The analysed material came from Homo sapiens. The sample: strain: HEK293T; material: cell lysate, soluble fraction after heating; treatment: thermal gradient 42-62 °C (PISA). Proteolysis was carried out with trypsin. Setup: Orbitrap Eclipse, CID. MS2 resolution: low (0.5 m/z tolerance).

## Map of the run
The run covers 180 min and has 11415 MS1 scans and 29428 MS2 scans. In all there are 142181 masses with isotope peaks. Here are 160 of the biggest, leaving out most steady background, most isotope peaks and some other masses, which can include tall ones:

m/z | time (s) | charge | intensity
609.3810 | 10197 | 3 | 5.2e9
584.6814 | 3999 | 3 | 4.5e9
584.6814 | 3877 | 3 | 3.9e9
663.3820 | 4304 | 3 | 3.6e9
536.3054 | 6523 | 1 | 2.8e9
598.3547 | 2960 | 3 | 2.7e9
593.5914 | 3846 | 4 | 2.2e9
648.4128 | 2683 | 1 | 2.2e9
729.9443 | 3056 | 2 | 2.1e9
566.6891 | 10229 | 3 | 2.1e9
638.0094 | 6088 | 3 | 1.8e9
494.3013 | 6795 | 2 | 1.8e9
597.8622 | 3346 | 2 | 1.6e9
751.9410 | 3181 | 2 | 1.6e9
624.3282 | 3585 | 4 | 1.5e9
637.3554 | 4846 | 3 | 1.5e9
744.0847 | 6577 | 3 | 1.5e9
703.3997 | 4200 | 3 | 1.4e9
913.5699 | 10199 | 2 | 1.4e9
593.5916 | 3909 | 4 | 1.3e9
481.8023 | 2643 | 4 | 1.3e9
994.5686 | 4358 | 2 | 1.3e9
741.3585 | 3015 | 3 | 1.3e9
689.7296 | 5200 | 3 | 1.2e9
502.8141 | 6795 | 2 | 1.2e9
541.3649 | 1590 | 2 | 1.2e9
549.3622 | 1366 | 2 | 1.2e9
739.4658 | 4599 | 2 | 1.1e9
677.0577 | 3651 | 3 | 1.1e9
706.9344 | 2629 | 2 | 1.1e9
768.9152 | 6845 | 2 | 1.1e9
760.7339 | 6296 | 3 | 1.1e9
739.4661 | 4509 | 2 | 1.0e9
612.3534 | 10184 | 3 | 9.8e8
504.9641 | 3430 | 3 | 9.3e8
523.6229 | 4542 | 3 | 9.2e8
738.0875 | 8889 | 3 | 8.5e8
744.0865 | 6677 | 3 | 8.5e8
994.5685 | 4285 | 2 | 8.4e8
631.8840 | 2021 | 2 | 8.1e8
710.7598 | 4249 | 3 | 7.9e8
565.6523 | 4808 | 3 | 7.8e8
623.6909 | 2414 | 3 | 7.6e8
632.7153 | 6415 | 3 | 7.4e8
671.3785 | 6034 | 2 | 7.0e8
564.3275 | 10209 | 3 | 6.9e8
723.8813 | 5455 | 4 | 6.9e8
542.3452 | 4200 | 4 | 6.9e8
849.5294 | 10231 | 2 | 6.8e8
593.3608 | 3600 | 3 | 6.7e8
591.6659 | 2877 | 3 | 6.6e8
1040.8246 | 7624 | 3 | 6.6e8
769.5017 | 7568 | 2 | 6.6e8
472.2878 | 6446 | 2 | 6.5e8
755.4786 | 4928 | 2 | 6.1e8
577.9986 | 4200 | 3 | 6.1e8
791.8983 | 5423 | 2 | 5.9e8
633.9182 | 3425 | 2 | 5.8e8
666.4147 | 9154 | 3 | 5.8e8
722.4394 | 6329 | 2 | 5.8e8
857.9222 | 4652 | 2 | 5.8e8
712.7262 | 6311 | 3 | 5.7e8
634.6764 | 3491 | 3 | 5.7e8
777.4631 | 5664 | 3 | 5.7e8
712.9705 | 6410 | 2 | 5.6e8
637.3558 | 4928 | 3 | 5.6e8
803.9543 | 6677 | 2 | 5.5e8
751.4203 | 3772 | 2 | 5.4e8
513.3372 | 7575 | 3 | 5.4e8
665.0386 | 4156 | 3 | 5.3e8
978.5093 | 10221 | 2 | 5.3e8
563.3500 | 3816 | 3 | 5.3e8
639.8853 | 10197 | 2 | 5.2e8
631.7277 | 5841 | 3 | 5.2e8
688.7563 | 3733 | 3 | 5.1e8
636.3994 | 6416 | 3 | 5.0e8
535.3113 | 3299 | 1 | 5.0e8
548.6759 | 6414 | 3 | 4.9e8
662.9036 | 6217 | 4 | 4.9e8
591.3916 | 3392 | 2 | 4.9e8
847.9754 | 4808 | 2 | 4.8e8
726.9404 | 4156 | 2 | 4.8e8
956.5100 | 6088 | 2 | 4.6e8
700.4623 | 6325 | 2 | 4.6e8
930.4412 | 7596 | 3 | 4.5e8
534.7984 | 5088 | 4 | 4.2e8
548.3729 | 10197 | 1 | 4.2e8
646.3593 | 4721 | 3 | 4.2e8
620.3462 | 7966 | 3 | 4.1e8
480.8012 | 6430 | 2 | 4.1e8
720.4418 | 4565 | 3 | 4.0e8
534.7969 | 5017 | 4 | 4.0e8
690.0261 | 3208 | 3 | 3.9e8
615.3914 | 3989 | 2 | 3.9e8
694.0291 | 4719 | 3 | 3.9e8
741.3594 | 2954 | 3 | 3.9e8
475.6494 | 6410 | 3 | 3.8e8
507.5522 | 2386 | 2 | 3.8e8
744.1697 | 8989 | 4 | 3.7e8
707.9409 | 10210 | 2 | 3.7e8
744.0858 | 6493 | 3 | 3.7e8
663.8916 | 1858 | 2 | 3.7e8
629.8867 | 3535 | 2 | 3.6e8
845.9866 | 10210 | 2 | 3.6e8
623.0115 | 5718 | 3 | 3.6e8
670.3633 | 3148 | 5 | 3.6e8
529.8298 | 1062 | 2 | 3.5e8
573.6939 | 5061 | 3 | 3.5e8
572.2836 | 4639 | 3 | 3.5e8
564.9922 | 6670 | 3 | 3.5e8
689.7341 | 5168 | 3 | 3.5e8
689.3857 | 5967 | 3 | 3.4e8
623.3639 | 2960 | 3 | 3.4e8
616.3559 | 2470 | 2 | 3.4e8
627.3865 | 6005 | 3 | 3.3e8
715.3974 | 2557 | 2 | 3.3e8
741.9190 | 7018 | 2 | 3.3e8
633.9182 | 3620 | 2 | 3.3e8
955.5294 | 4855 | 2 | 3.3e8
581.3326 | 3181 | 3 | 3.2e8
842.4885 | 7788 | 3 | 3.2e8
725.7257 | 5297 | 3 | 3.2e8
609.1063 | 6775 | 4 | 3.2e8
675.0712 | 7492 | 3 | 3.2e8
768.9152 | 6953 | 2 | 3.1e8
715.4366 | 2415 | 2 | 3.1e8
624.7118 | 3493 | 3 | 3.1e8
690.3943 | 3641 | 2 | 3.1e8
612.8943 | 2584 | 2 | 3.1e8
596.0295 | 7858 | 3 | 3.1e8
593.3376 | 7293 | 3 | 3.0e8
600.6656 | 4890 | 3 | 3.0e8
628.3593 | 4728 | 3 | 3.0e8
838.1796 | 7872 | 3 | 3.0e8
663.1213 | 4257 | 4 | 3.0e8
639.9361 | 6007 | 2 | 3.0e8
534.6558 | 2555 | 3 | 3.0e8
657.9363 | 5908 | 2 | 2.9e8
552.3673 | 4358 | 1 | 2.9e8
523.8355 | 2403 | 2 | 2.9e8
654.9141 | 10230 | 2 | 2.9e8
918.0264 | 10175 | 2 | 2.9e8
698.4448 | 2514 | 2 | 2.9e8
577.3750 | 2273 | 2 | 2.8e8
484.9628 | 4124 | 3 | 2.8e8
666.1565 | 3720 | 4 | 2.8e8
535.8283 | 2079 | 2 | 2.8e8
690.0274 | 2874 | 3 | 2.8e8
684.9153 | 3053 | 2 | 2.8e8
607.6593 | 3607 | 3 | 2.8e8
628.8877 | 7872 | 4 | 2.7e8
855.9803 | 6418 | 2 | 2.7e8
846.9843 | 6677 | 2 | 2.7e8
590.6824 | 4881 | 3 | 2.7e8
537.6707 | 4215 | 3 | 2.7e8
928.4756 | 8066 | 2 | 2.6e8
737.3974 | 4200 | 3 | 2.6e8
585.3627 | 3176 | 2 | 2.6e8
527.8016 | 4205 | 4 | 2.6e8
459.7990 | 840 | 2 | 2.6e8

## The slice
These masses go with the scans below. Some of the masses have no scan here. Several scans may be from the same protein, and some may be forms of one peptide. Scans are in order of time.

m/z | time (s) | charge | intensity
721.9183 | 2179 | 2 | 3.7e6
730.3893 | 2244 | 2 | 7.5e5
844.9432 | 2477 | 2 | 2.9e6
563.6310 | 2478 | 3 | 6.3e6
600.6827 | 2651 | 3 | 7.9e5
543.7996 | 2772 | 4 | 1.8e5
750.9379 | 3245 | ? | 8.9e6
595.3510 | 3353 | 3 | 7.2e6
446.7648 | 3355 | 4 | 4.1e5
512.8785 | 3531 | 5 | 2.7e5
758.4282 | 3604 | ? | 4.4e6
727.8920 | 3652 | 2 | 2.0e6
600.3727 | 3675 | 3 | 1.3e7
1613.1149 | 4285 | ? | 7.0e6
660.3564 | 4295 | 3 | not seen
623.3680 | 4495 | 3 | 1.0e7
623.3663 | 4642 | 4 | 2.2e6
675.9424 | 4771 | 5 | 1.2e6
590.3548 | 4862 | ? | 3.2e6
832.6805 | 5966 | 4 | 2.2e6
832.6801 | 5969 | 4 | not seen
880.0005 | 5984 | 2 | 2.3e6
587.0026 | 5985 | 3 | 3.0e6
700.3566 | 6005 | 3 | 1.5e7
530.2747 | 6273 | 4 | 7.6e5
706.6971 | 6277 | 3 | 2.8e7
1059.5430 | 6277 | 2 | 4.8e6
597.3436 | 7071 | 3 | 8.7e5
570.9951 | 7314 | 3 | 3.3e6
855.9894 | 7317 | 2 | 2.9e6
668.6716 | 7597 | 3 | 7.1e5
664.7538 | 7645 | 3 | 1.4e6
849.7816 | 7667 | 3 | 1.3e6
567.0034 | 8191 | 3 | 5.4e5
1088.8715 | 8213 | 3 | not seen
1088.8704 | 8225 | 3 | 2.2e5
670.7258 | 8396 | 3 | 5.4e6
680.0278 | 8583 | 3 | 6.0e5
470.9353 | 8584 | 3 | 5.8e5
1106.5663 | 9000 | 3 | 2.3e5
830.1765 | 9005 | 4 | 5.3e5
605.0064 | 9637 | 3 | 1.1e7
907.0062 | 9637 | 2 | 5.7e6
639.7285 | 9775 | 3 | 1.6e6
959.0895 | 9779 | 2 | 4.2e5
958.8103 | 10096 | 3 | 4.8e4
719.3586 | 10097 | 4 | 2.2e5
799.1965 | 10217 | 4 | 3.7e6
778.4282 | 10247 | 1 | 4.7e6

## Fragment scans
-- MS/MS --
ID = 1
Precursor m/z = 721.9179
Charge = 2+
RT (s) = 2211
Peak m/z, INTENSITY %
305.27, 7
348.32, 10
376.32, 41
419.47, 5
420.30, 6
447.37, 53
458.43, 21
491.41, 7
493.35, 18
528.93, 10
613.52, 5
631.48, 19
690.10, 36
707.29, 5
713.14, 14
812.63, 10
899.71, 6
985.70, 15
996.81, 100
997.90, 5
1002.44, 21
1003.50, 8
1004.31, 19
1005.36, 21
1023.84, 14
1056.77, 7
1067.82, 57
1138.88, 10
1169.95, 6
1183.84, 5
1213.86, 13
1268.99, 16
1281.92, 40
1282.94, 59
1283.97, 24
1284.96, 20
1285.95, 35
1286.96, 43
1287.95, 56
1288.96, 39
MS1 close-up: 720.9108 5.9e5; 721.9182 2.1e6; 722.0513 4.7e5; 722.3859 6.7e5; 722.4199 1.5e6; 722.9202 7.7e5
Best candidate: (+304.21)-AAPSPQEALVR
P(correct): 0.99
Peak labels: 458.43 is y4, 812.63 is y7, 899.71 is y8, 996.81 is y9, 1067.82 is y10, 376.32 is b1, 447.37 is b2, 631.48 is b4, 985.70 is b7, 1056.77 is b8, 1169.95 is b9, 1268.99 is b10, 613.52 is b4-H2O, 348.32 is a1, 419.47 is a2, 713.14 is prec-H2O++, 997.90 is y9 13C

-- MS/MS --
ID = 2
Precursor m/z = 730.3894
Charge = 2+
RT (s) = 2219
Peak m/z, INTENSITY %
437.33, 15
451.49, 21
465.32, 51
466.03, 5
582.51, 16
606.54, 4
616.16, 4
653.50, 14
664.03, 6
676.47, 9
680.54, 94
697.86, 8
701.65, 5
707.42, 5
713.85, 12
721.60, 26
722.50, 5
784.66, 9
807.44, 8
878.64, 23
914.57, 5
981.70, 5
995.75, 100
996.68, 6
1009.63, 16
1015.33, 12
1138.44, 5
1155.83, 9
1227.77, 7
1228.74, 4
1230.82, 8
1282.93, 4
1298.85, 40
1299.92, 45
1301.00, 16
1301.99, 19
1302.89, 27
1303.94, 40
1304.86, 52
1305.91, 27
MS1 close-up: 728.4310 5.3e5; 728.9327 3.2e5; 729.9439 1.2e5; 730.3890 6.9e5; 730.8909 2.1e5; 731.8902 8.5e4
Best candidate: (+304.21)-C(+57.02)PNMAMK(+304.21)
P(correct): 0.98
Peak labels: 451.49 is y1, 582.51 is y2, 653.50 is y3, 784.66 is y4, 995.75 is y6, 465.32 is b1, 676.47 is b3, 807.44 is b4, 878.64 is b5, 1009.63 is b6, 437.33 is a1, 981.70 is a6, 721.60 is prec-H2O++, 996.68 is y6 13C

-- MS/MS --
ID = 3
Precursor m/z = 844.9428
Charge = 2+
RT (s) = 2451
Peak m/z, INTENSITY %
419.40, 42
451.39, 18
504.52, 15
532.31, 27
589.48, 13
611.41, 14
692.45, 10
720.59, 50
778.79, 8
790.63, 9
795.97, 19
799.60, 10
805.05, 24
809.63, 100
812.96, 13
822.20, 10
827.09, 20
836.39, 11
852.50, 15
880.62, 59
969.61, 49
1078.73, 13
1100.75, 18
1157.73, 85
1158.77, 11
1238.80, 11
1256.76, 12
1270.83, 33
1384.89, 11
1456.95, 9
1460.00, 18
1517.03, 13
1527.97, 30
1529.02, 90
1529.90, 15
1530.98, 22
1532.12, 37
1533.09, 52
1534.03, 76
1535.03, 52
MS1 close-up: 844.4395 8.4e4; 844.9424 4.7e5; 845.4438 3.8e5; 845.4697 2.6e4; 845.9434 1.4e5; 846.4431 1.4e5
Best candidate: (+304.21)-NIGMC(+57.02)PTC(+57.02)K(+304.21)
P(correct): 0.99
Peak labels: 451.39 is y1, 611.41 is y2, 809.63 is y4, 969.61 is y5, 1100.75 is y6, 1157.73 is y7, 1270.83 is y8, 419.40 is b1, 589.48 is b3, 720.59 is b4, 880.62 is b5, 1078.73 is b7, 1238.80 is b8, 504.52 is a2, 836.39 is prec-H2O++, 1158.77 is y7 13C

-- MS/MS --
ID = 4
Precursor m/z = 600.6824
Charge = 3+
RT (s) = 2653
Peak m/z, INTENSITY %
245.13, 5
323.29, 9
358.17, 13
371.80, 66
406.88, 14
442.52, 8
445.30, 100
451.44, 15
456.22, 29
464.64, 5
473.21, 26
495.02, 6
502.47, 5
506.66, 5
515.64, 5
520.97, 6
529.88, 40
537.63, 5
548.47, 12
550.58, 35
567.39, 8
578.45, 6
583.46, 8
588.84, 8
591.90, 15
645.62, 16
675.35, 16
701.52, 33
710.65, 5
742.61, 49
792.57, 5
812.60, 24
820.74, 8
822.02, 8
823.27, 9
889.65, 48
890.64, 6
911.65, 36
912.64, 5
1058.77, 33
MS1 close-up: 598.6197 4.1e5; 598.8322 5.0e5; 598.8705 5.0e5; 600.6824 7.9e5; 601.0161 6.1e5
Best candidate: (+304.21)-NPNAPM(+15.99)LPPPK(+304.21)
P(correct): 0.98
Peak labels: 451.44 is y1, 548.47 is y2, 645.62 is y3, 323.29 is y3++, 742.61 is y4, 371.80 is y4++, 550.58 is y7++, 701.52 is b4, 473.21 is b6++, 1058.77 is b7, 529.88 is b7++, 578.45 is b8++, 675.35 is b10++, 520.97 is b7-H2O++

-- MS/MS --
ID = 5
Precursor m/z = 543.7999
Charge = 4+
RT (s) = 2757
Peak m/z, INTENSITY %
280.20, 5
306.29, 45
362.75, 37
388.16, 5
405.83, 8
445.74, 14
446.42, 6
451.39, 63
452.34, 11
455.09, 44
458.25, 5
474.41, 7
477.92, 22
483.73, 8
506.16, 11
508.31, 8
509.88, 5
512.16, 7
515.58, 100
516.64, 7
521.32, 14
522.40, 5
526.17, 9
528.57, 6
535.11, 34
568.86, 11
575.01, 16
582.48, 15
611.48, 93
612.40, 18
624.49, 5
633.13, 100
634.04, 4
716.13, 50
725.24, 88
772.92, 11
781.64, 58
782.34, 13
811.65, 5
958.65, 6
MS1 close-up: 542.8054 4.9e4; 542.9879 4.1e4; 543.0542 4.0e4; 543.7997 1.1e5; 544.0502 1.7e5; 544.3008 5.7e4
Best candidate: (+304.21)-RSPAC(+57.02)SSLTPSLC(+57.02)K(+304.21)
P(correct): 0.99
Peak labels: 451.39 is y1, 611.48 is y2, 306.29 is y2++, 362.75 is y3++, 811.65 is y4, 455.09 is y5++, 526.17 is b7++, 582.48 is b8++, 633.13 is b9++, 725.24 is b11++, 781.64 is b12++, 716.13 is b11-H2O++, 452.34 is y1 13C, 612.40 is y2 13C

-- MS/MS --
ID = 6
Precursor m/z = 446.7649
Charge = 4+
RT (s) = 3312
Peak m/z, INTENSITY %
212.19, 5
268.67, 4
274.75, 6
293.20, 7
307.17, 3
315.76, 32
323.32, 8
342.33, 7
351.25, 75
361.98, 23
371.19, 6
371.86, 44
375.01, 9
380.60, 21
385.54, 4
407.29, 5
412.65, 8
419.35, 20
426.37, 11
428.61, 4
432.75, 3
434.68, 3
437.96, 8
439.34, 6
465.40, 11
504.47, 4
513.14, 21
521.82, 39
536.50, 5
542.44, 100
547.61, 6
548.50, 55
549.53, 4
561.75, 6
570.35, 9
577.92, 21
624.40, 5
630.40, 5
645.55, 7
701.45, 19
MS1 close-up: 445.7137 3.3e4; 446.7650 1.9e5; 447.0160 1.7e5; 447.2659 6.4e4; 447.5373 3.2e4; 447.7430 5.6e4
Relative to scan 4, this peptide measures about 15.99 Da lighter. The peaks in common include scan 4's b4, y2, y3, y3++ and y4++. Moved by the same mass, divided by the ion's charge: scan 4's b6++ to 465.40, b7++ to 521.82, b8++ to 570.35, y7++ to 542.44.
Best candidate: (+304.21)-NPNAPMLPPPK(+304.21)
P(correct): 0.99
Peak labels: 548.50 is y2, 645.55 is y3, 323.32 is y3++, 371.86 is y4++, 428.61 is y5++, 542.44 is y7++, 577.92 is y8++, 419.35 is b1, 630.40 is b3, 315.76 is b3++, 701.45 is b4, 351.25 is b4++, 465.40 is b6++, 521.82 is b7++, 570.35 is b8++, 513.14 is b7-H2O++, 549.53 is y2 13C

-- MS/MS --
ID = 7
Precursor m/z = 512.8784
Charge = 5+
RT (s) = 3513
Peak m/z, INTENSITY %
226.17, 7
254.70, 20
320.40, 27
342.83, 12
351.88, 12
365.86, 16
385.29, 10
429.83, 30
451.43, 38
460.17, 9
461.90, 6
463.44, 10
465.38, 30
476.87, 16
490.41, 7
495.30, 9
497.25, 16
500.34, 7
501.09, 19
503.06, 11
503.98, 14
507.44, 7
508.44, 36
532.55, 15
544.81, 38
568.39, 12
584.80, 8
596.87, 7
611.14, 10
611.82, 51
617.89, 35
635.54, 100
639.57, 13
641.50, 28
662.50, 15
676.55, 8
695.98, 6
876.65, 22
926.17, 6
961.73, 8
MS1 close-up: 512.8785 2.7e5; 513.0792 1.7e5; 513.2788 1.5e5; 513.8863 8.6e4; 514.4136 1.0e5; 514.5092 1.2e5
Best candidate: (+304.21)-LNPTGAAPAGC(+57.02)AAHSAVAMGK(+304.21)
P(correct): 0.90
Peak labels: 451.43 is y1, 226.17 is y1++, 508.44 is y2, 254.70 is y2++, 639.57 is y3, 320.40 is y3++, 544.81 is y14+++, 611.14 is y17+++, 532.55 is b2, 365.86 is b4++, 429.83 is b6++, 465.38 is b7++, 876.65 is b16++, 926.17 is b17++, 961.73 is b18++, 490.41 is y2-H2O

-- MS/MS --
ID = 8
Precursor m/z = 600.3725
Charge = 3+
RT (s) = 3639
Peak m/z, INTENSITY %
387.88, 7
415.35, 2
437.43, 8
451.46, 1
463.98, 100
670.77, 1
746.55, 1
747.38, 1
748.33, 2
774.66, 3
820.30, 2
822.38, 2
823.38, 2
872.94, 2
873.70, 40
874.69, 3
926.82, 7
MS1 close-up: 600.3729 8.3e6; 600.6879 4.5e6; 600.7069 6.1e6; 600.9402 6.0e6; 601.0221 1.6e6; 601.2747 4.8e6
Best candidate: (+304.21)-QVGNAVPPPLAK(+304.21)
P(correct): 0.90
Peak labels: 926.82 is y6, 463.98 is y6++, 774.66 is b5, 387.88 is b5++, 873.70 is b6, 437.43 is b6++, 874.69 is b6 13C

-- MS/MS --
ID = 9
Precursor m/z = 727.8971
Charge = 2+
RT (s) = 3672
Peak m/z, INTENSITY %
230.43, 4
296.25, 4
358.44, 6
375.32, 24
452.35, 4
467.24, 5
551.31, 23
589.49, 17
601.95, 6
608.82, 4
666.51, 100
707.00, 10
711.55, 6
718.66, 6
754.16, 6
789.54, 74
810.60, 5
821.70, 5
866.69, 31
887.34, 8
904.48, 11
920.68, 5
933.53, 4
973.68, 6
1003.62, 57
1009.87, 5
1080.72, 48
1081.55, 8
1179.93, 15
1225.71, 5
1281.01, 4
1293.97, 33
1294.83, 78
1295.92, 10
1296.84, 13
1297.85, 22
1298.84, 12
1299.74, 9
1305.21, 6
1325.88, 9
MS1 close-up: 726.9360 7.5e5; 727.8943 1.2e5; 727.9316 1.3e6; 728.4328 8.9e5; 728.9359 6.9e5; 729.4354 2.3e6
Best candidate: (+304.21)-FVDAEVDVTR
P(correct): 0.99
Peak labels: 375.32 is y3, 589.49 is y5, 789.54 is y7, 904.48 is y8, 1003.62 is y9, 452.35 is b1, 551.31 is b2, 666.51 is b3, 866.69 is b5, 1080.72 is b7, 1179.93 is b8, 358.44 is y3-NH3, 1081.55 is b7 13C

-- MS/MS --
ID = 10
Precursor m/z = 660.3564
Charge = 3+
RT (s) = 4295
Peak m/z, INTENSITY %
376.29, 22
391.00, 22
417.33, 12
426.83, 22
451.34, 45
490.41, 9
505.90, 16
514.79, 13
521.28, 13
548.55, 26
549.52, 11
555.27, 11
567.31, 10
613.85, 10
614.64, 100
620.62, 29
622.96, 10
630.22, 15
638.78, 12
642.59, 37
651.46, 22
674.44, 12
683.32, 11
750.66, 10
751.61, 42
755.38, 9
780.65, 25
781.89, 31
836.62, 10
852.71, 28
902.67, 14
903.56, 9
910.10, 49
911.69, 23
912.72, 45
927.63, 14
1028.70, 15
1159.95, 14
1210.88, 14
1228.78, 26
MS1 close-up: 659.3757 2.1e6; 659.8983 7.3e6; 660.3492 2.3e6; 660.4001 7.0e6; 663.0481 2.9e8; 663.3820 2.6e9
Best candidate: (+304.21)-DSLC(+57.02)FTVTHYK(+304.21)
P(correct): 0.99
Peak labels: 451.34 is y1, 614.64 is y2, 751.61 is y3, 852.71 is y4, 620.62 is b3, 391.00 is b4++, 927.63 is b5, 1028.70 is b6, 1228.78 is b8, 505.90 is b6-H2O++, 514.79 is b6++ or y10-H2O+++, 780.65 is b4 or y10++

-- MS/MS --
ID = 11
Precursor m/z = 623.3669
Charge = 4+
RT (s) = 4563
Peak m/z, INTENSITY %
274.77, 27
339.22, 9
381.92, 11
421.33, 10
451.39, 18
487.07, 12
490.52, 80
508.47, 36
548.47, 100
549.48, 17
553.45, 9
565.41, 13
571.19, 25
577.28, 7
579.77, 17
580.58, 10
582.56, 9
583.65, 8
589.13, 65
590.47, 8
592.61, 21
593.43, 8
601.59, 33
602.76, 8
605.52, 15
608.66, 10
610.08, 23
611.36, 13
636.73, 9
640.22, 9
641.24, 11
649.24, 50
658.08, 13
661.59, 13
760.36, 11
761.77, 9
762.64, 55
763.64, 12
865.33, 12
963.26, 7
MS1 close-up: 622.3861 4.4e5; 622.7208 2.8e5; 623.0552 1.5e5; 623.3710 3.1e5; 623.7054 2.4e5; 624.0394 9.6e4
Best candidate: (+304.21)-TIAATPIQTLPQSQSTPK(+304.21)
P(correct): 0.90
Peak labels: 451.39 is y1, 548.47 is y2, 274.77 is y2++, 589.13 is y8++, 760.36 is y11++, 865.33 is y13++, 590.47 is b3, 661.59 is b4, 762.64 is b5, 601.59 is b9++, 658.08 is b10++, 592.61 is b9-H2O++, 761.77 is b12-H2O++, 963.26 is b16-H2O++, 649.24 is b10-H2O++ or y3, 549.48 is y2 13C, 763.64 is b5 13C

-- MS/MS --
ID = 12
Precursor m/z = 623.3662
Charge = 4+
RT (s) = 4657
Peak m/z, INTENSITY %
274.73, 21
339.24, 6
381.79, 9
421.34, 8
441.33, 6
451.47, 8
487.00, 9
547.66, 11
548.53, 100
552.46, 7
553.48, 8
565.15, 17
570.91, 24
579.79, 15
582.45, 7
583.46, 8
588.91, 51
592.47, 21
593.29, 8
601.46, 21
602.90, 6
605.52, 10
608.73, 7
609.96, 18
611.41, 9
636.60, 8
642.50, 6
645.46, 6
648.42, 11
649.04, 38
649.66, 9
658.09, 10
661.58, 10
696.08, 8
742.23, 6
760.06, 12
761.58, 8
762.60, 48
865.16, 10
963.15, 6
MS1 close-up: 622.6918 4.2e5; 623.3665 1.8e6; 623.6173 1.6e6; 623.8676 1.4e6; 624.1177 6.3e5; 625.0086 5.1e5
The same precursor as scan 11, but 2 min later. Shared peaks include scan 11's b9++, b10++, y1, y2, y2++, y8++, y11++ and y13++.
Best candidate: (+304.21)-TIAATPIQTLPQSQSTPK(+304.21)
P(correct): 0.99
Peak labels: 451.47 is y1, 548.53 is y2, 274.73 is y2++, 588.91 is y8++, 645.46 is y9++, 696.08 is y10++, 760.06 is y11++, 865.16 is y13++, 661.58 is b4, 762.60 is b5, 487.00 is b7++, 601.46 is b9++, 658.09 is b10++, 636.60 is y9-H2O++, 592.47 is b9-H2O++, 649.04 is b10-H2O++, 761.58 is b12-H2O++, 963.15 is b16-H2O++

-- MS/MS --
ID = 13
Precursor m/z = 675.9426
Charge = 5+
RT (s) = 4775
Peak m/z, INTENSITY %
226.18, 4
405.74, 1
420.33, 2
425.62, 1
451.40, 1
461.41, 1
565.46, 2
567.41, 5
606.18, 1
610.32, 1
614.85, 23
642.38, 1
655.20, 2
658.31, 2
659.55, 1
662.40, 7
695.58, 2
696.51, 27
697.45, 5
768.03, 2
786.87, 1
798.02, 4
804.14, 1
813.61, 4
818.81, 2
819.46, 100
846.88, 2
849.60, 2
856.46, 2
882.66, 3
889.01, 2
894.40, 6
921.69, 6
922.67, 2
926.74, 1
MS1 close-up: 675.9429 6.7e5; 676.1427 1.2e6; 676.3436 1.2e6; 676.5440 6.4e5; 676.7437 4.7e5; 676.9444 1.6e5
Best candidate: (+304.21)-DFEPQPGNM(+15.99)SHPRPW(+31.99)LGLDHFNK(+304.21)
P(correct): 0.65
Peak labels: 226.18 is y1++, 819.46 is y18+++, 894.40 is y20+++, 567.41 is b2, 696.51 is b3, 921.69 is b5, 695.58 is y3-NH3, 697.45 is b3 13C, 922.67 is b5 13C

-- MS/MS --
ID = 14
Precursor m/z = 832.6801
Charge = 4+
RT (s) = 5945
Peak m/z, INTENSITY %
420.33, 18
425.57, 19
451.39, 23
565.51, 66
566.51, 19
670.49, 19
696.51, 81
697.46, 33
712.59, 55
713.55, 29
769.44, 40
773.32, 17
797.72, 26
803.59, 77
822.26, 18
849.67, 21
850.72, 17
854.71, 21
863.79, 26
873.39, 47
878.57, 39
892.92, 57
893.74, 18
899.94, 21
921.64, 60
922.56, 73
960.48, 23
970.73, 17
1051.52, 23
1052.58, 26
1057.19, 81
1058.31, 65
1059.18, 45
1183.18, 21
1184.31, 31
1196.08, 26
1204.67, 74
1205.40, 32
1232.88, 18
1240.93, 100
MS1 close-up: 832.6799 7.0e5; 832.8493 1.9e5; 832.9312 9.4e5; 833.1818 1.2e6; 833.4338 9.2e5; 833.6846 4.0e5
Best candidate: (+304.21)-DFEPQPGNMSHPRPWLGLDHFNK(+304.21)
P(correct): 0.90
Peak labels: 451.39 is y1, 565.51 is y2, 712.59 is y3, 849.67 is y4, 425.57 is y4++, 892.92 is y12++, 670.49 is y14+++, 878.57 is y20+++, 420.33 is b1, 696.51 is b3, 921.64 is b5, 773.32 is b11++, 566.51 is y2 13C, 697.46 is b3 13C, 713.55 is y3 13C

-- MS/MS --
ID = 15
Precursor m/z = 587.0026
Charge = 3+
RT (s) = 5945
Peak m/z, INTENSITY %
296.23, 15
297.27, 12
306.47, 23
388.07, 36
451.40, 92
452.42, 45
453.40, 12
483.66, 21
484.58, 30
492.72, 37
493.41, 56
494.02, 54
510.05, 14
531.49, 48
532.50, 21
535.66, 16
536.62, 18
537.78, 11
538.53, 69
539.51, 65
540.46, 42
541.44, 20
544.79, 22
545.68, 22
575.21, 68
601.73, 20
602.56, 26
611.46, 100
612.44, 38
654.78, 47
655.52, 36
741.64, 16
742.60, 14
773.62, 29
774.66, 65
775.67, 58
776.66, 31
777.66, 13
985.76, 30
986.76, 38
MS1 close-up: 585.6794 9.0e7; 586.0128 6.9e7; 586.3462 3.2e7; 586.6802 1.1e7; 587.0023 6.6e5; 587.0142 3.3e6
Best candidate: (+304.21)-LIPIDEYC(+57.02)K(+304.21)
P(correct): 0.99
Peak labels: 451.40 is y1, 611.46 is y2, 306.47 is y2++, 774.66 is y3, 510.05 is y5++, 531.49 is b2, 741.64 is b4, 985.76 is b6, 493.41 is b6++, 575.21 is b7++, 654.78 is b8++, 484.58 is b6-H2O++, 532.50 is b2 13C, 612.44 is y2 13C

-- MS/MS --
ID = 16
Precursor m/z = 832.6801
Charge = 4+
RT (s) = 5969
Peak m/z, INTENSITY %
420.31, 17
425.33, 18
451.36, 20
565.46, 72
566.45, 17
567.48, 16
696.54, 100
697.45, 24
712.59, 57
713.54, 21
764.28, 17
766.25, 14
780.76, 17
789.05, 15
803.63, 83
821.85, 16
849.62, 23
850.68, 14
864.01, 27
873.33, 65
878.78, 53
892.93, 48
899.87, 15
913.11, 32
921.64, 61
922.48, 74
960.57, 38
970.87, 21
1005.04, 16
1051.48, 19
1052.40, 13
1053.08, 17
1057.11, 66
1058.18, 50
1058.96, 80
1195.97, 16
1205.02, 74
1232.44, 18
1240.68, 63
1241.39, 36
Same precursor as scan 14 and at about the same time. Shared peaks include that scan's b1, b3, y1, y2, y3, y4, y4++ and y12++.
Best candidate: (+304.21)-DFEPQPGNMSHPRPWLGLDHFNK(+304.21)
P(correct): 0.99
Peak labels: 451.36 is y1, 565.46 is y2, 712.59 is y3, 849.62 is y4, 425.33 is y4++, 766.25 is y10++, 892.93 is y12++, 1005.04 is y14++, 420.31 is b1, 696.54 is b3, 899.87 is b13++, 789.05 is b18+++, 566.45 is y2 13C, 697.45 is b3 13C, 713.54 is y3 13C, 850.68 is y4 13C

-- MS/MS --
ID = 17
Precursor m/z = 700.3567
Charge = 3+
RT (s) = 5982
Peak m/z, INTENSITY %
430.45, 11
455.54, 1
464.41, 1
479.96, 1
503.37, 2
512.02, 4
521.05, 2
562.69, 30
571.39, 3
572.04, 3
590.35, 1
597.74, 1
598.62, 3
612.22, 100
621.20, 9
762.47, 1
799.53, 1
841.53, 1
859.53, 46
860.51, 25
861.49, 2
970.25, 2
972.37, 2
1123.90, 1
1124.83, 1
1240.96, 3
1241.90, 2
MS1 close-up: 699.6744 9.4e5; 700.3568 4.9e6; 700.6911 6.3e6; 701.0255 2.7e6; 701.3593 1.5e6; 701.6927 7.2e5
Best candidate: (+304.21)-ATWYTLTVPGDSPC(+57.02)AR
P(correct): 0.90
Peak labels: 503.37 is y4, 762.47 is y7, 859.53 is y8, 430.45 is y8++, 521.05 is b6++, 571.39 is b7++, 1240.96 is b8, 621.20 is b8++, 612.22 is b8-H2O++, 860.51 is y8 13C, 1241.90 is b8 13C

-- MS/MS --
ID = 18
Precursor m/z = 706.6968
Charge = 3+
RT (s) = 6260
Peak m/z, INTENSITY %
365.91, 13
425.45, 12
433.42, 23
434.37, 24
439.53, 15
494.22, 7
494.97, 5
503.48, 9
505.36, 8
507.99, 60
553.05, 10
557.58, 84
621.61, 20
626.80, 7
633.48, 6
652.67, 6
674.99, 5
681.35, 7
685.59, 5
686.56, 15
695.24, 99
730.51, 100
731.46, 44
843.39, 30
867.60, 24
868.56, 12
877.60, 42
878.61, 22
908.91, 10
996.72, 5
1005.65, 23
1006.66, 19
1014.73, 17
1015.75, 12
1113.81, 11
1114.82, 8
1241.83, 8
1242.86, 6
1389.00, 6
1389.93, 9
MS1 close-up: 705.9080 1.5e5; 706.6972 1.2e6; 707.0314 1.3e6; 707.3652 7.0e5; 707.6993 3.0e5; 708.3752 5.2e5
Best candidate: (+304.21)-QPSSYFVQFPQAMQR
P(correct): 0.99
Peak labels: 434.37 is y3, 505.36 is y4, 633.48 is y5, 730.51 is y6, 365.91 is y6++, 877.60 is y7, 439.53 is y7++, 1005.65 is y8, 503.48 is y8++, 553.05 is y9++, 626.80 is y10++, 433.42 is b1, 867.60 is b5, 1014.73 is b6, 507.99 is b6++, 1113.81 is b7, 557.58 is b7++, 1241.83 is b8, 621.61 is b8++, 1389.00 is b9, 695.24 is b9++, 908.91 is b13++, 686.56 is b4-H2O, 996.72 is b6-H2O, 843.39 is b12++ or y14++, 731.46 is y6 13C, 868.56 is b5 13C, 878.61 is y7 13C, 1006.66 is y8 13C, 1015.75 is b6 13C, 1114.82 is b7 13C, 1242.86 is b8 13C

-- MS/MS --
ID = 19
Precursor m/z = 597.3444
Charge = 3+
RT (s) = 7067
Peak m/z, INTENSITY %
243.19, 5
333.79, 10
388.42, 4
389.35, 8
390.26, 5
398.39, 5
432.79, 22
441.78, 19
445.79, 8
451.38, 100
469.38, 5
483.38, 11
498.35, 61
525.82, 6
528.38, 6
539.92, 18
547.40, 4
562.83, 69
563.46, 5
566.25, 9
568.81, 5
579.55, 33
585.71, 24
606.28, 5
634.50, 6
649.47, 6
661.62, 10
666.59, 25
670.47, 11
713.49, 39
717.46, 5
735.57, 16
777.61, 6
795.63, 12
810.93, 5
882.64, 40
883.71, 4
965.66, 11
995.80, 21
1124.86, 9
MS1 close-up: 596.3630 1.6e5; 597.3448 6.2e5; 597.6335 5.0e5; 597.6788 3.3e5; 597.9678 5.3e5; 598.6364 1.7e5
Best candidate: (+304.21)-DLTTFLESQK(+304.21)
P(correct): 0.99
Peak labels: 451.38 is y1, 579.55 is y2, 666.59 is y3, 333.79 is y3++, 795.63 is y4, 398.39 is y4++, 528.38 is y6++, 634.50 is b3, 735.57 is b4, 882.64 is b5, 441.78 is b5++, 995.80 is b6, 498.35 is b6++, 1124.86 is b7, 562.83 is b7++, 670.47 is b9++, 649.47 is y3-NH3, 777.61 is y4-H2O, 661.62 is b9-H2O++, 883.71 is b5 13C

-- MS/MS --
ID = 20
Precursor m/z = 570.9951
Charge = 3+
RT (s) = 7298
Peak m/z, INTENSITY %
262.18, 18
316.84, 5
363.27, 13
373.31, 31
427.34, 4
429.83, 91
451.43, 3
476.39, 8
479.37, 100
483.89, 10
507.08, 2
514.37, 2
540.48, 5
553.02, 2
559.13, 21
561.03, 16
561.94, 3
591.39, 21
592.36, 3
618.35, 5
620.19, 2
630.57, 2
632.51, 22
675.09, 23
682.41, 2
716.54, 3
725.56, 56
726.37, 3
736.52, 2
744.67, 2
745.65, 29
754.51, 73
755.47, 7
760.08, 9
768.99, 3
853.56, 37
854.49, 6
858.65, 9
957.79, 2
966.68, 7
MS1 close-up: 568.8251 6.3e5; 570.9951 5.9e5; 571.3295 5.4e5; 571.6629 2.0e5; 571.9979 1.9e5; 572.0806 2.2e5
Best candidate: (+304.21)-GAAGALLVYDITSR
P(correct): 0.99
Peak labels: 262.18 is y2, 363.27 is y3, 476.39 is y4, 591.39 is y5, 754.51 is y6, 853.56 is y7, 427.34 is y7++, 966.68 is y8, 483.89 is y8++, 540.48 is y9++, 632.51 is b5, 745.65 is b6, 373.31 is b6++, 858.65 is b7, 429.83 is b7++, 957.79 is b8, 479.37 is b8++, 561.03 is b9++, 675.09 is b11++, 725.56 is b12++, 768.99 is b13++, 716.54 is b12-H2O++, 760.08 is b13-H2O++, 592.36 is y5 13C, 755.47 is y6 13C, 854.49 is y7 13C

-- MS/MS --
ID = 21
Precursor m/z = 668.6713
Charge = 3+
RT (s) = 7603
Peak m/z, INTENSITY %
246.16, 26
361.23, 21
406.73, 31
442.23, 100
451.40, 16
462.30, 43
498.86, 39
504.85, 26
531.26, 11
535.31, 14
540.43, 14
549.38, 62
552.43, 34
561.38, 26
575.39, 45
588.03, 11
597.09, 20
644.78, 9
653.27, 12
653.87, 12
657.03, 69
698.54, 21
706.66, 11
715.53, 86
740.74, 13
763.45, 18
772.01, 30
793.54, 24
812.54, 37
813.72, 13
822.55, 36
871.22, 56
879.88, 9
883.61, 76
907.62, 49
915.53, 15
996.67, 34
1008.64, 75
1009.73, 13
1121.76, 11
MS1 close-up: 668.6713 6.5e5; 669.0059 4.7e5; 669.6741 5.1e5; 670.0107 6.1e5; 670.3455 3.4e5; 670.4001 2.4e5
Best candidate: (+304.21)-ETYNALTNW(+31.99)LTDAR
P(correct): 0.90
Peak labels: 246.16 is y2, 361.23 is y3, 462.30 is y4, 575.39 is y5, 793.54 is y6, 907.62 is y7, 1008.64 is y8, 504.85 is y8++, 1121.76 is y9, 561.38 is y9++, 597.09 is y10++, 653.87 is y11++, 535.31 is b2, 698.54 is b3, 812.54 is b4, 883.61 is b5, 996.67 is b6, 549.38 is b7++, 715.53 is b9++, 772.01 is b10++, 822.55 is b11++, 879.88 is b12++, 915.53 is b13++, 588.03 is y10-H2O++, 540.43 is b7-H2O++, 706.66 is b9-H2O++, 871.22 is b12-H2O++, 813.72 is b4 13C, 1009.73 is y8 13C

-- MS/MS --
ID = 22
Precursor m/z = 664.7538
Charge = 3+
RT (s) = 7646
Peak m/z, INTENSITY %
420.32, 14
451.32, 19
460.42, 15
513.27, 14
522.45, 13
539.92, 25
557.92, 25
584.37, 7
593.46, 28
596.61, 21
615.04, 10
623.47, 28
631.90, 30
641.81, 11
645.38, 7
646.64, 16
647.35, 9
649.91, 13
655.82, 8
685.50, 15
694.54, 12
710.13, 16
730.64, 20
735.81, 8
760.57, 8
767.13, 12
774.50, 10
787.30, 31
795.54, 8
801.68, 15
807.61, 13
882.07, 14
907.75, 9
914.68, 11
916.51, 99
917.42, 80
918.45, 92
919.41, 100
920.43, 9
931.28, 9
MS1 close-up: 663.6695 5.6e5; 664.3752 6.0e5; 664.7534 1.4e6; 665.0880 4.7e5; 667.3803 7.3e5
Best candidate: (+304.21)-DLIK(+304.21)LAGVTLGQR
P(correct): 0.99
Peak labels: 801.68 is y8, 914.68 is y9, 787.30 is y12++, 420.32 is b1, 646.64 is b3, 596.61 is b5++, 710.13 is b8++, 760.57 is b9++, 730.64 is y7 or y11++

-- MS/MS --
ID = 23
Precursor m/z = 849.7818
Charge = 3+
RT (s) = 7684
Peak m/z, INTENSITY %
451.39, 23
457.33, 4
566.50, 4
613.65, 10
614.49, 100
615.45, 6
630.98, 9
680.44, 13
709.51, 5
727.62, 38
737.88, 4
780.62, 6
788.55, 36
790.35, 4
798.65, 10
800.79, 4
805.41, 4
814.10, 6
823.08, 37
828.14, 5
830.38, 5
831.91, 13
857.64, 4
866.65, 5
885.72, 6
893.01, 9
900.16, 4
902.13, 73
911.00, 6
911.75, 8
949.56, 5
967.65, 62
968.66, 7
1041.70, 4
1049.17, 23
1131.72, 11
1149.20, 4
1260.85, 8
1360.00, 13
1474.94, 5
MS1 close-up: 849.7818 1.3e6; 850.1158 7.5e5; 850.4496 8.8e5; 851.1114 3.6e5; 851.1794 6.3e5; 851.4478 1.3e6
Best candidate: (+304.21)-LYQAMGYEVDTSSAIYK(+304.21)
P(correct): 0.99
Peak labels: 451.39 is y1, 614.49 is y2, 727.62 is y3, 798.65 is y4, 885.72 is y5, 709.51 is b3, 968.66 is b6, 1131.72 is b7, 1260.85 is b8, 630.98 is b8++, 1360.00 is b9, 680.44 is b9++, 1474.94 is b10, 788.55 is b11++, 831.91 is b12++, 967.65 is b15++, 1049.17 is b16++, 823.08 is b12-H2O++, 866.65 is b13-H2O++, 902.13 is b14-H2O++, 615.45 is y2 13C

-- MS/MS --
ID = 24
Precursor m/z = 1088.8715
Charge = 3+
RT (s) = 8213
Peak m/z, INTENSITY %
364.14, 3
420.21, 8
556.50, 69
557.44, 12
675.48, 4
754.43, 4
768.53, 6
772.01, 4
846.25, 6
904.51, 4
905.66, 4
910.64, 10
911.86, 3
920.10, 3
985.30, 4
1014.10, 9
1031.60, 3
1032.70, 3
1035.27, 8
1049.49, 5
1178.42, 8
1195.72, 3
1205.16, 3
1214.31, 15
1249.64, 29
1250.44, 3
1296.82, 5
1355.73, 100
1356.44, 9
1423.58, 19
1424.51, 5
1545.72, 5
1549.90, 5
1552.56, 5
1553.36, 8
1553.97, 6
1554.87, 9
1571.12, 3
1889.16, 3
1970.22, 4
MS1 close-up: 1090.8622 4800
Best candidate: (+304.21)-DGAGMVQREELLSFMGAEEAAPDPAGVGR
P(correct): 0.90
Peak labels: 556.50 is y6, 768.53 is y8, 910.64 is y10, 1296.82 is y14, 1423.58 is y28++, 846.25 is b13++, 985.30 is b15++, 1049.49 is b17++, 1178.42 is b19++, 557.44 is y6 13C

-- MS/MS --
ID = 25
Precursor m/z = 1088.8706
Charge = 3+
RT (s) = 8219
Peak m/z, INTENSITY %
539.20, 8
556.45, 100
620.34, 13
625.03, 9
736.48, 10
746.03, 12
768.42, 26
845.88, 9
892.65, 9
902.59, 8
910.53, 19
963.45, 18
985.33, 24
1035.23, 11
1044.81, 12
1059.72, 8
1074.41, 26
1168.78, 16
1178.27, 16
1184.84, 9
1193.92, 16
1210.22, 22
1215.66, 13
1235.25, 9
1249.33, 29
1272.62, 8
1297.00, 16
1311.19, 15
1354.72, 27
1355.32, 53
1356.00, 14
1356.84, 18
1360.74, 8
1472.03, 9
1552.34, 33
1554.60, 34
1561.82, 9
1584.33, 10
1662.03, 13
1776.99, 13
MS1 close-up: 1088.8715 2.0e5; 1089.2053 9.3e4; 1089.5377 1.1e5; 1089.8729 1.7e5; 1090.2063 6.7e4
The same precursor as scan 24 and at about the same time. Recurring here: that scan's b15++, b19++, y6, y8 and y10.
Best candidate: (+304.21)-DGAGMVQREELLSFMGAEEAAPDPAGVGR
P(correct): 0.90
Peak labels: 556.45 is y6, 768.42 is y8, 910.53 is y10, 1168.78 is y12, 620.34 is y13++, 1662.03 is y17, 1215.66 is y23++, 736.48 is b5, 963.45 is b7, 625.03 is b9++, 746.03 is b11++, 985.33 is b15++, 1178.27 is b19++, 1249.33 is b21++, 1355.32 is b23++, 892.65 is y10-H2O, 1360.74 is b10-NH3

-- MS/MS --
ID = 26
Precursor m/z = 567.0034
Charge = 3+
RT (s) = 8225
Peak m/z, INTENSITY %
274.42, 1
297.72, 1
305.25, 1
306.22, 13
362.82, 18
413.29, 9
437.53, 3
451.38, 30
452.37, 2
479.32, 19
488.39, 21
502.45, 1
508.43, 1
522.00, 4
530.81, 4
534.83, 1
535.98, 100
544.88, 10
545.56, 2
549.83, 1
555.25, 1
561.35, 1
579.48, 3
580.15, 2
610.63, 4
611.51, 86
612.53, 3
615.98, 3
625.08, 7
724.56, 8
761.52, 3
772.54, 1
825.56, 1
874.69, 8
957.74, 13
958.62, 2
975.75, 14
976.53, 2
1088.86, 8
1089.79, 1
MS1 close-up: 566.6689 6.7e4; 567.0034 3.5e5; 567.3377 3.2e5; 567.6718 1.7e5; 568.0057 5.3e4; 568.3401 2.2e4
Best candidate: (+304.21)-ILDDLTLC(+57.02)K(+304.21)
P(correct): 0.99
Peak labels: 451.38 is y1, 611.51 is y2, 306.22 is y2++, 724.56 is y3, 362.82 is y3++, 413.29 is y4++, 761.52 is b4, 874.69 is b5, 975.75 is b6, 488.39 is b6++, 1088.86 is b7, 544.88 is b7++, 625.08 is b8++, 957.74 is b6-H2O, 479.32 is b6-H2O++, 535.98 is b7-H2O++, 615.98 is b8-H2O++, 452.37 is y1 13C, 612.53 is y2 13C, 958.62 is b6-H2O 13C, 1089.79 is b7 13C

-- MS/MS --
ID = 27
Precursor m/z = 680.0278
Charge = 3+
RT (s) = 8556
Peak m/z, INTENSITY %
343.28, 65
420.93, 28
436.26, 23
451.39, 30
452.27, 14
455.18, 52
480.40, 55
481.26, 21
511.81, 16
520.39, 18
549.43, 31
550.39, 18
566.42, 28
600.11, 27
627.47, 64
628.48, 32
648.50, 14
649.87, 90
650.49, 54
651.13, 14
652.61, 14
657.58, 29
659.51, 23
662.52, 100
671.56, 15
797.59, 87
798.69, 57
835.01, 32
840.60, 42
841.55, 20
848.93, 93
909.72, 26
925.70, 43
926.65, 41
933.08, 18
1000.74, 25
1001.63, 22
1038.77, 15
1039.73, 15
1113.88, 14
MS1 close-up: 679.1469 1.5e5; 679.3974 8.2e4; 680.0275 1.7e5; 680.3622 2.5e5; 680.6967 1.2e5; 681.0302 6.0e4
Best candidate: (+304.21)-MLQYC(+57.02)LQGLFHPAR
P(correct): 0.99
Peak labels: 343.28 is y3, 480.40 is y4, 627.47 is y5, 797.59 is y7, 925.70 is y8, 1038.77 is y9, 600.11 is y10++, 436.26 is b1, 549.43 is b2, 840.60 is b4, 420.93 is b4++, 1000.74 is b5, 649.87 is b8++, 848.93 is b11++, 659.51 is b3-H2O, 481.26 is y4 13C, 628.48 is y5 13C, 798.69 is y7 13C, 841.55 is b4 13C

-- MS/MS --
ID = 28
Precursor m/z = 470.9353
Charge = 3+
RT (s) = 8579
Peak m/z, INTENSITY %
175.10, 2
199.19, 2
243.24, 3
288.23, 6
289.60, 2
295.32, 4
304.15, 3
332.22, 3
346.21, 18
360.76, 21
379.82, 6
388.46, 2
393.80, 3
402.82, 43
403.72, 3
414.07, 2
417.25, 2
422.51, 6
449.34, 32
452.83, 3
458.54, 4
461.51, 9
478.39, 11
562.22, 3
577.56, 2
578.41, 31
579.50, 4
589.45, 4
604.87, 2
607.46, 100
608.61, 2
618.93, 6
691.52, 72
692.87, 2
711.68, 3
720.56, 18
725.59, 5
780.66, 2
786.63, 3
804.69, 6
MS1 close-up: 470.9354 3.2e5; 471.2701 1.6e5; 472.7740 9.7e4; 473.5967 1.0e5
Best candidate: (+304.21)-SGEIFGIDLR
P(correct): 0.99
Peak labels: 288.23 is y2, 720.56 is y6, 360.76 is y6++, 417.25 is y7++, 449.34 is b2, 578.41 is b3, 691.52 is b4, 346.21 is b4++, 618.93 is b9++, 579.50 is b3 13C

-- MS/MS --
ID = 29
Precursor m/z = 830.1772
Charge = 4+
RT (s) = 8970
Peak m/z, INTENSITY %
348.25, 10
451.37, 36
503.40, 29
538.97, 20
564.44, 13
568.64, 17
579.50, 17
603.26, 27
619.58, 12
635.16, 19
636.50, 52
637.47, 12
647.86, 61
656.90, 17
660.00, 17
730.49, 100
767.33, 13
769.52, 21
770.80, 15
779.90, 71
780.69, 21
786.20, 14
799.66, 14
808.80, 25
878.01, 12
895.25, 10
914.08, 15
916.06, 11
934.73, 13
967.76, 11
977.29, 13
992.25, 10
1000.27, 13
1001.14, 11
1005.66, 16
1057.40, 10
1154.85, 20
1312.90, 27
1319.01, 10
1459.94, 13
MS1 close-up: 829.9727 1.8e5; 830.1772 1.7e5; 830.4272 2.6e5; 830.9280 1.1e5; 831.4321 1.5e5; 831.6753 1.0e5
Best candidate: (+304.21)-EQTTGLAAELQQQQAEYEDLMGQK(+304.21)
P(correct): 0.90
Peak labels: 451.37 is y1, 579.50 is y2, 636.50 is y3, 767.33 is y4, 808.80 is y11++, 1057.40 is y15++, 934.73 is b6, 1005.66 is b7, 503.40 is b7++, 538.97 is b8++, 660.00 is b10++, 916.06 is b14++, 637.47 is y3 13C

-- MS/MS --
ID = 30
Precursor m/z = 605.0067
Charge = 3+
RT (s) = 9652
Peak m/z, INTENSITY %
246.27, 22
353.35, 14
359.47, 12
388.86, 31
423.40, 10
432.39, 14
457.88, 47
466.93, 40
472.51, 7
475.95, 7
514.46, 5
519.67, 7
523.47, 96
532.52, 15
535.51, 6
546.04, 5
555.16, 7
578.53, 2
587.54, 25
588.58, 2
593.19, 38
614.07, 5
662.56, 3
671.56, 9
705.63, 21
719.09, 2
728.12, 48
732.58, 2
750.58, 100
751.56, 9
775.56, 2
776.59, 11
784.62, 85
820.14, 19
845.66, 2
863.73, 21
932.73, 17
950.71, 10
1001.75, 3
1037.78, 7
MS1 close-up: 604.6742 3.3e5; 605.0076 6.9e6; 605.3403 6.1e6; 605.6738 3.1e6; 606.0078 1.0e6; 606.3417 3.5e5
Best candidate: (+304.21)-TEAVASSLYDILAR
P(correct): 0.99
Peak labels: 246.27 is y2, 359.47 is y3, 472.51 is y4, 587.54 is y5, 750.58 is y6, 432.39 is y7++, 1037.78 is y9, 519.67 is y9++, 555.16 is y10++, 535.51 is b2, 705.63 is b4, 353.35 is b4++, 776.59 is b5, 388.86 is b5++, 532.52 is b8++, 614.07 is b9++, 671.56 is b10++, 728.12 is b11++, 784.62 is b12++, 820.14 is b13++, 732.58 is y6-H2O, 546.04 is y10-H2O++, 523.47 is b8-H2O++, 662.56 is b10-H2O++, 719.09 is b11-H2O++, 578.53 is a3, 466.93 is b7-H2O++ or y8-H2O++, 863.73 is y7 or b6, 932.73 is y8-H2O or b7-H2O, 950.71 is y8 or b7, 751.56 is y6 13C

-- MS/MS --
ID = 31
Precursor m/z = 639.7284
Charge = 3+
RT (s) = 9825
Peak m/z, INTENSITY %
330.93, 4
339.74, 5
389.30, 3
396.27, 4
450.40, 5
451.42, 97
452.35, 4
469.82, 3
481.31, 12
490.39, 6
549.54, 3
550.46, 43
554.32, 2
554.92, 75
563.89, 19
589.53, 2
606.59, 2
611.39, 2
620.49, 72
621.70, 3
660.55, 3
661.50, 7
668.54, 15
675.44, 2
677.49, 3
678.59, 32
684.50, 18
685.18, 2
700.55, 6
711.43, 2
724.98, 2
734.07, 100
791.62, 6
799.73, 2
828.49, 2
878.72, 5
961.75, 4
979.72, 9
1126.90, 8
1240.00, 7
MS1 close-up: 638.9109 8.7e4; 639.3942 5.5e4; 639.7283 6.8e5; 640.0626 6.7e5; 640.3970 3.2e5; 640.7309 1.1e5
Best candidate: (+304.21)-SLYPLTFIQVK(+304.21)
P(correct): 0.99
Peak labels: 451.42 is y1, 550.46 is y2, 678.59 is y3, 791.62 is y4, 469.82 is y5++, 668.54 is b3, 878.72 is b5, 979.72 is b6, 490.39 is b6++, 1126.90 is b7, 563.89 is b7++, 1240.00 is b8, 620.49 is b8++, 684.50 is b9++, 734.07 is b10++, 660.55 is y3-H2O, 661.50 is y3-NH3, 961.75 is b6-H2O, 481.31 is b6-H2O++, 554.92 is b7-H2O++, 675.44 is b9-H2O++, 452.35 is y1 13C

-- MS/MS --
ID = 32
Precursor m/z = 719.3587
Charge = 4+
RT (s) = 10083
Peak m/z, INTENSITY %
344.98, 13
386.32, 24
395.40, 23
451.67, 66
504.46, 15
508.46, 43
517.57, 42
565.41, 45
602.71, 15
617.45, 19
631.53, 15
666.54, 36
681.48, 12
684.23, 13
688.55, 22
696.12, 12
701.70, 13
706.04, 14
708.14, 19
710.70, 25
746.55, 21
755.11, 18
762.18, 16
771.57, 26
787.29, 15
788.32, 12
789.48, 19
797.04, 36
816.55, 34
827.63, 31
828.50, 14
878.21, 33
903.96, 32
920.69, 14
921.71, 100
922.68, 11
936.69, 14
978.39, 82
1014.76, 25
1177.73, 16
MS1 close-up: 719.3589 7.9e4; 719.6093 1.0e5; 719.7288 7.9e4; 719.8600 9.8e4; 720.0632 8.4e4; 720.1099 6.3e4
Best candidate: (+304.21)-AAGLATMISTMRPDIDNMDEYVR
P(correct): 0.99
Peak labels: 681.48 is y5, 684.23 is y11++, 762.18 is y12++, 508.46 is y12+++, 827.63 is y13++, 878.21 is y14++, 921.71 is y15++, 978.39 is y16++, 696.12 is y17+++, 504.46 is b3, 617.45 is b4, 688.55 is b5, 344.98 is b5++, 789.48 is b6, 395.40 is b6++, 920.69 is b7, 517.57 is b8++, 755.11 is b12++, 771.57 is b6-H2O

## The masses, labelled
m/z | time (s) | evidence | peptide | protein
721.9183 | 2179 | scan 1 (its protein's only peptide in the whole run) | (+304.21)-AAPSPQEALVR | CHMP4C (rests on one peptide)
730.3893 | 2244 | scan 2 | (+304.21)-C(+57.02)PNMAMK(+304.21) | DNMT1
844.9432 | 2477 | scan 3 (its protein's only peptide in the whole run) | (+304.21)-NIGMC(+57.02)PTC(+57.02)K(+304.21) | TRAFD1 (rests on one peptide)
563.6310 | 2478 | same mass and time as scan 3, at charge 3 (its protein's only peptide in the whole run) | (+304.21)-NIGMC(+57.02)PTC(+57.02)K(+304.21) | TRAFD1 (rests on one peptide)
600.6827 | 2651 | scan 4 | (+304.21)-NPNAPM(+15.99)LPPPK(+304.21) | U2SURP
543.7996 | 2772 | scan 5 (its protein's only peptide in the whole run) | (+304.21)-RSPAC(+57.02)SSLTPSLC(+57.02)K(+304.21) | SPAG5 (rests on one peptide)
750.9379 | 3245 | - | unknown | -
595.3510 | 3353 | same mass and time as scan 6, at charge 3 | (+304.21)-NPNAPMLPPPK(+304.21) | U2SURP
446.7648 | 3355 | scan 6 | (+304.21)-NPNAPMLPPPK(+304.21) | U2SURP
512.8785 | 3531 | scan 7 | (+304.21)-LNPTGAAPAGC(+57.02)AAHSAVAMGK(+304.21) | RABEPK
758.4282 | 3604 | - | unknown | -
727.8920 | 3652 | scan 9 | (+304.21)-FVDAEVDVTR | CDC73
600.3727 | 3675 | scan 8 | (+304.21)-QVGNAVPPPLAK(+304.21) | DNMT1
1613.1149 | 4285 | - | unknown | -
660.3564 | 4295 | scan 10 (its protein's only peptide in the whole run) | (+304.21)-DSLC(+57.02)FTVTHYK(+304.21) | PLEKHG3 (rests on one peptide)
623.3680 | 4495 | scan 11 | (+304.21)-TIAATPIQTLPQSQSTPK(+304.21) | POU2F1 (or a close relative)
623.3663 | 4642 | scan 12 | (+304.21)-TIAATPIQTLPQSQSTPK(+304.21) | POU2F1 (or a close relative)
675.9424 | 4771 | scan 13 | (+304.21)-DFEPQPGNM(+15.99)SHPRPW(+31.99)LGLDHFNK(+304.21) (uncertain) | USP7, if the peptide is right
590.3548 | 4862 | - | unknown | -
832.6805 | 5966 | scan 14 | (+304.21)-DFEPQPGNMSHPRPWLGLDHFNK(+304.21) | USP7
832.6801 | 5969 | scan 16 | (+304.21)-DFEPQPGNMSHPRPWLGLDHFNK(+304.21) | USP7
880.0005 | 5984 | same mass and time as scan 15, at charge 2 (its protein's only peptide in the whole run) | (+304.21)-LIPIDEYC(+57.02)K(+304.21) | SH3PXD2B (rests on one peptide)
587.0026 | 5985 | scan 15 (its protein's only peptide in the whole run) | (+304.21)-LIPIDEYC(+57.02)K(+304.21) | SH3PXD2B (rests on one peptide)
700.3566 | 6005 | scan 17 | (+304.21)-ATWYTLTVPGDSPC(+57.02)AR | RABEPK
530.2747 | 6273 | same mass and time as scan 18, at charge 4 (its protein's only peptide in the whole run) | (+304.21)-QPSSYFVQFPQAMQR | KYAT1 (rests on one peptide)
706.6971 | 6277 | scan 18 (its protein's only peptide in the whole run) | (+304.21)-QPSSYFVQFPQAMQR | KYAT1 (rests on one peptide)
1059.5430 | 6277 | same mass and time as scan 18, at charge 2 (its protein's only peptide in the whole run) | (+304.21)-QPSSYFVQFPQAMQR | KYAT1 (rests on one peptide)
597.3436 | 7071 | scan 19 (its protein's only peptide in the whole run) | (+304.21)-DLTTFLESQK(+304.21) | TAOK3 (rests on one peptide)
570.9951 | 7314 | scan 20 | (+304.21)-GAAGALLVYDITSR | RAB4A (or a close relative)
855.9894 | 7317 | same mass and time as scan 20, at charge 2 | (+304.21)-GAAGALLVYDITSR | RAB4A (or a close relative)
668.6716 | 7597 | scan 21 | (+304.21)-ETYNALTNW(+31.99)LTDAR | RAB4A
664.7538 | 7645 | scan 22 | (+304.21)-DLIK(+304.21)LAGVTLGQR | DNMT1
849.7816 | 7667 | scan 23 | (+304.21)-LYQAMGYEVDTSSAIYK(+304.21) | DUSP12
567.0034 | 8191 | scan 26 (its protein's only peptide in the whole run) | (+304.21)-ILDDLTLC(+57.02)K(+304.21) | KRT32 (or a close relative), a contaminant (rests on one peptide)
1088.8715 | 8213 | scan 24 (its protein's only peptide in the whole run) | (+304.21)-DGAGMVQREELLSFMGAEEAAPDPAGVGR | SH2B1 (rests on one peptide)
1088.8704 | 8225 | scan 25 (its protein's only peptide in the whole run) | (+304.21)-DGAGMVQREELLSFMGAEEAAPDPAGVGR | SH2B1 (rests on one peptide)
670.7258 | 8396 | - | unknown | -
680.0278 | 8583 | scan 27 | (+304.21)-MLQYC(+57.02)LQGLFHPAR | SF3B1
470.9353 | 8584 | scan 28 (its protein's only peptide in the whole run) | (+304.21)-SGEIFGIDLR | DCAF4L2 (rests on one peptide)
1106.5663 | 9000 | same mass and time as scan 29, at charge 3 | (+304.21)-EQTTGLAAELQQQQAEYEDLMGQK(+304.21) | GRIPAP1
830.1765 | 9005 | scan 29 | (+304.21)-EQTTGLAAELQQQQAEYEDLMGQK(+304.21) | GRIPAP1
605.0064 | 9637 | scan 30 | (+304.21)-TEAVASSLYDILAR | GLB1
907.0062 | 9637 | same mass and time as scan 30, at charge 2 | (+304.21)-TEAVASSLYDILAR | GLB1
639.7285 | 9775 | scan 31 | (+304.21)-SLYPLTFIQVK(+304.21) | GLB1
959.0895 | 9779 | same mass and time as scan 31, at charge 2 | (+304.21)-SLYPLTFIQVK(+304.21) | GLB1
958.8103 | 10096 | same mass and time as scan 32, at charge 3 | (+304.21)-AAGLATMISTMRPDIDNMDEYVR | SF3B1
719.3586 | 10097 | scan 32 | (+304.21)-AAGLATMISTMRPDIDNMDEYVR | SF3B1
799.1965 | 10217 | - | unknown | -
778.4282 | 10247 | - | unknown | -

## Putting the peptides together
- Scans 2, 8 and 22: 3 peptides of DNA (cytosine-5)-methyltransferase 1 (DNMT1, P26358). These scans cover residues 583-595, 691-697 and 1575-1586 of its 1616 residues.
- Scans 7 and 17: 2 peptides of Rab9 effector protein with kelch motifs (RABEPK, Q7Z6M1). These scans cover residues 16-31 and 233-253 of its 372 residues.
- Scans 20 and 21: 2 peptides of Ras-related protein Rab-4A (RAB4A, P20338). These scans cover residues 85-112 of its 218 residues. 1 of the peptides could also come from a close relative.
- Scans 27 and 32: 2 peptides of Splicing factor 3B subunit 1 (SF3B1, O75533). These scans cover residues 603-625 and 1246-1259 of its 1304 residues.
- Scans 30 and 31: 2 peptides of Beta-galactosidase (GLB1, P16278). These scans cover residues 286-299 and 400-410 of its 677 residues.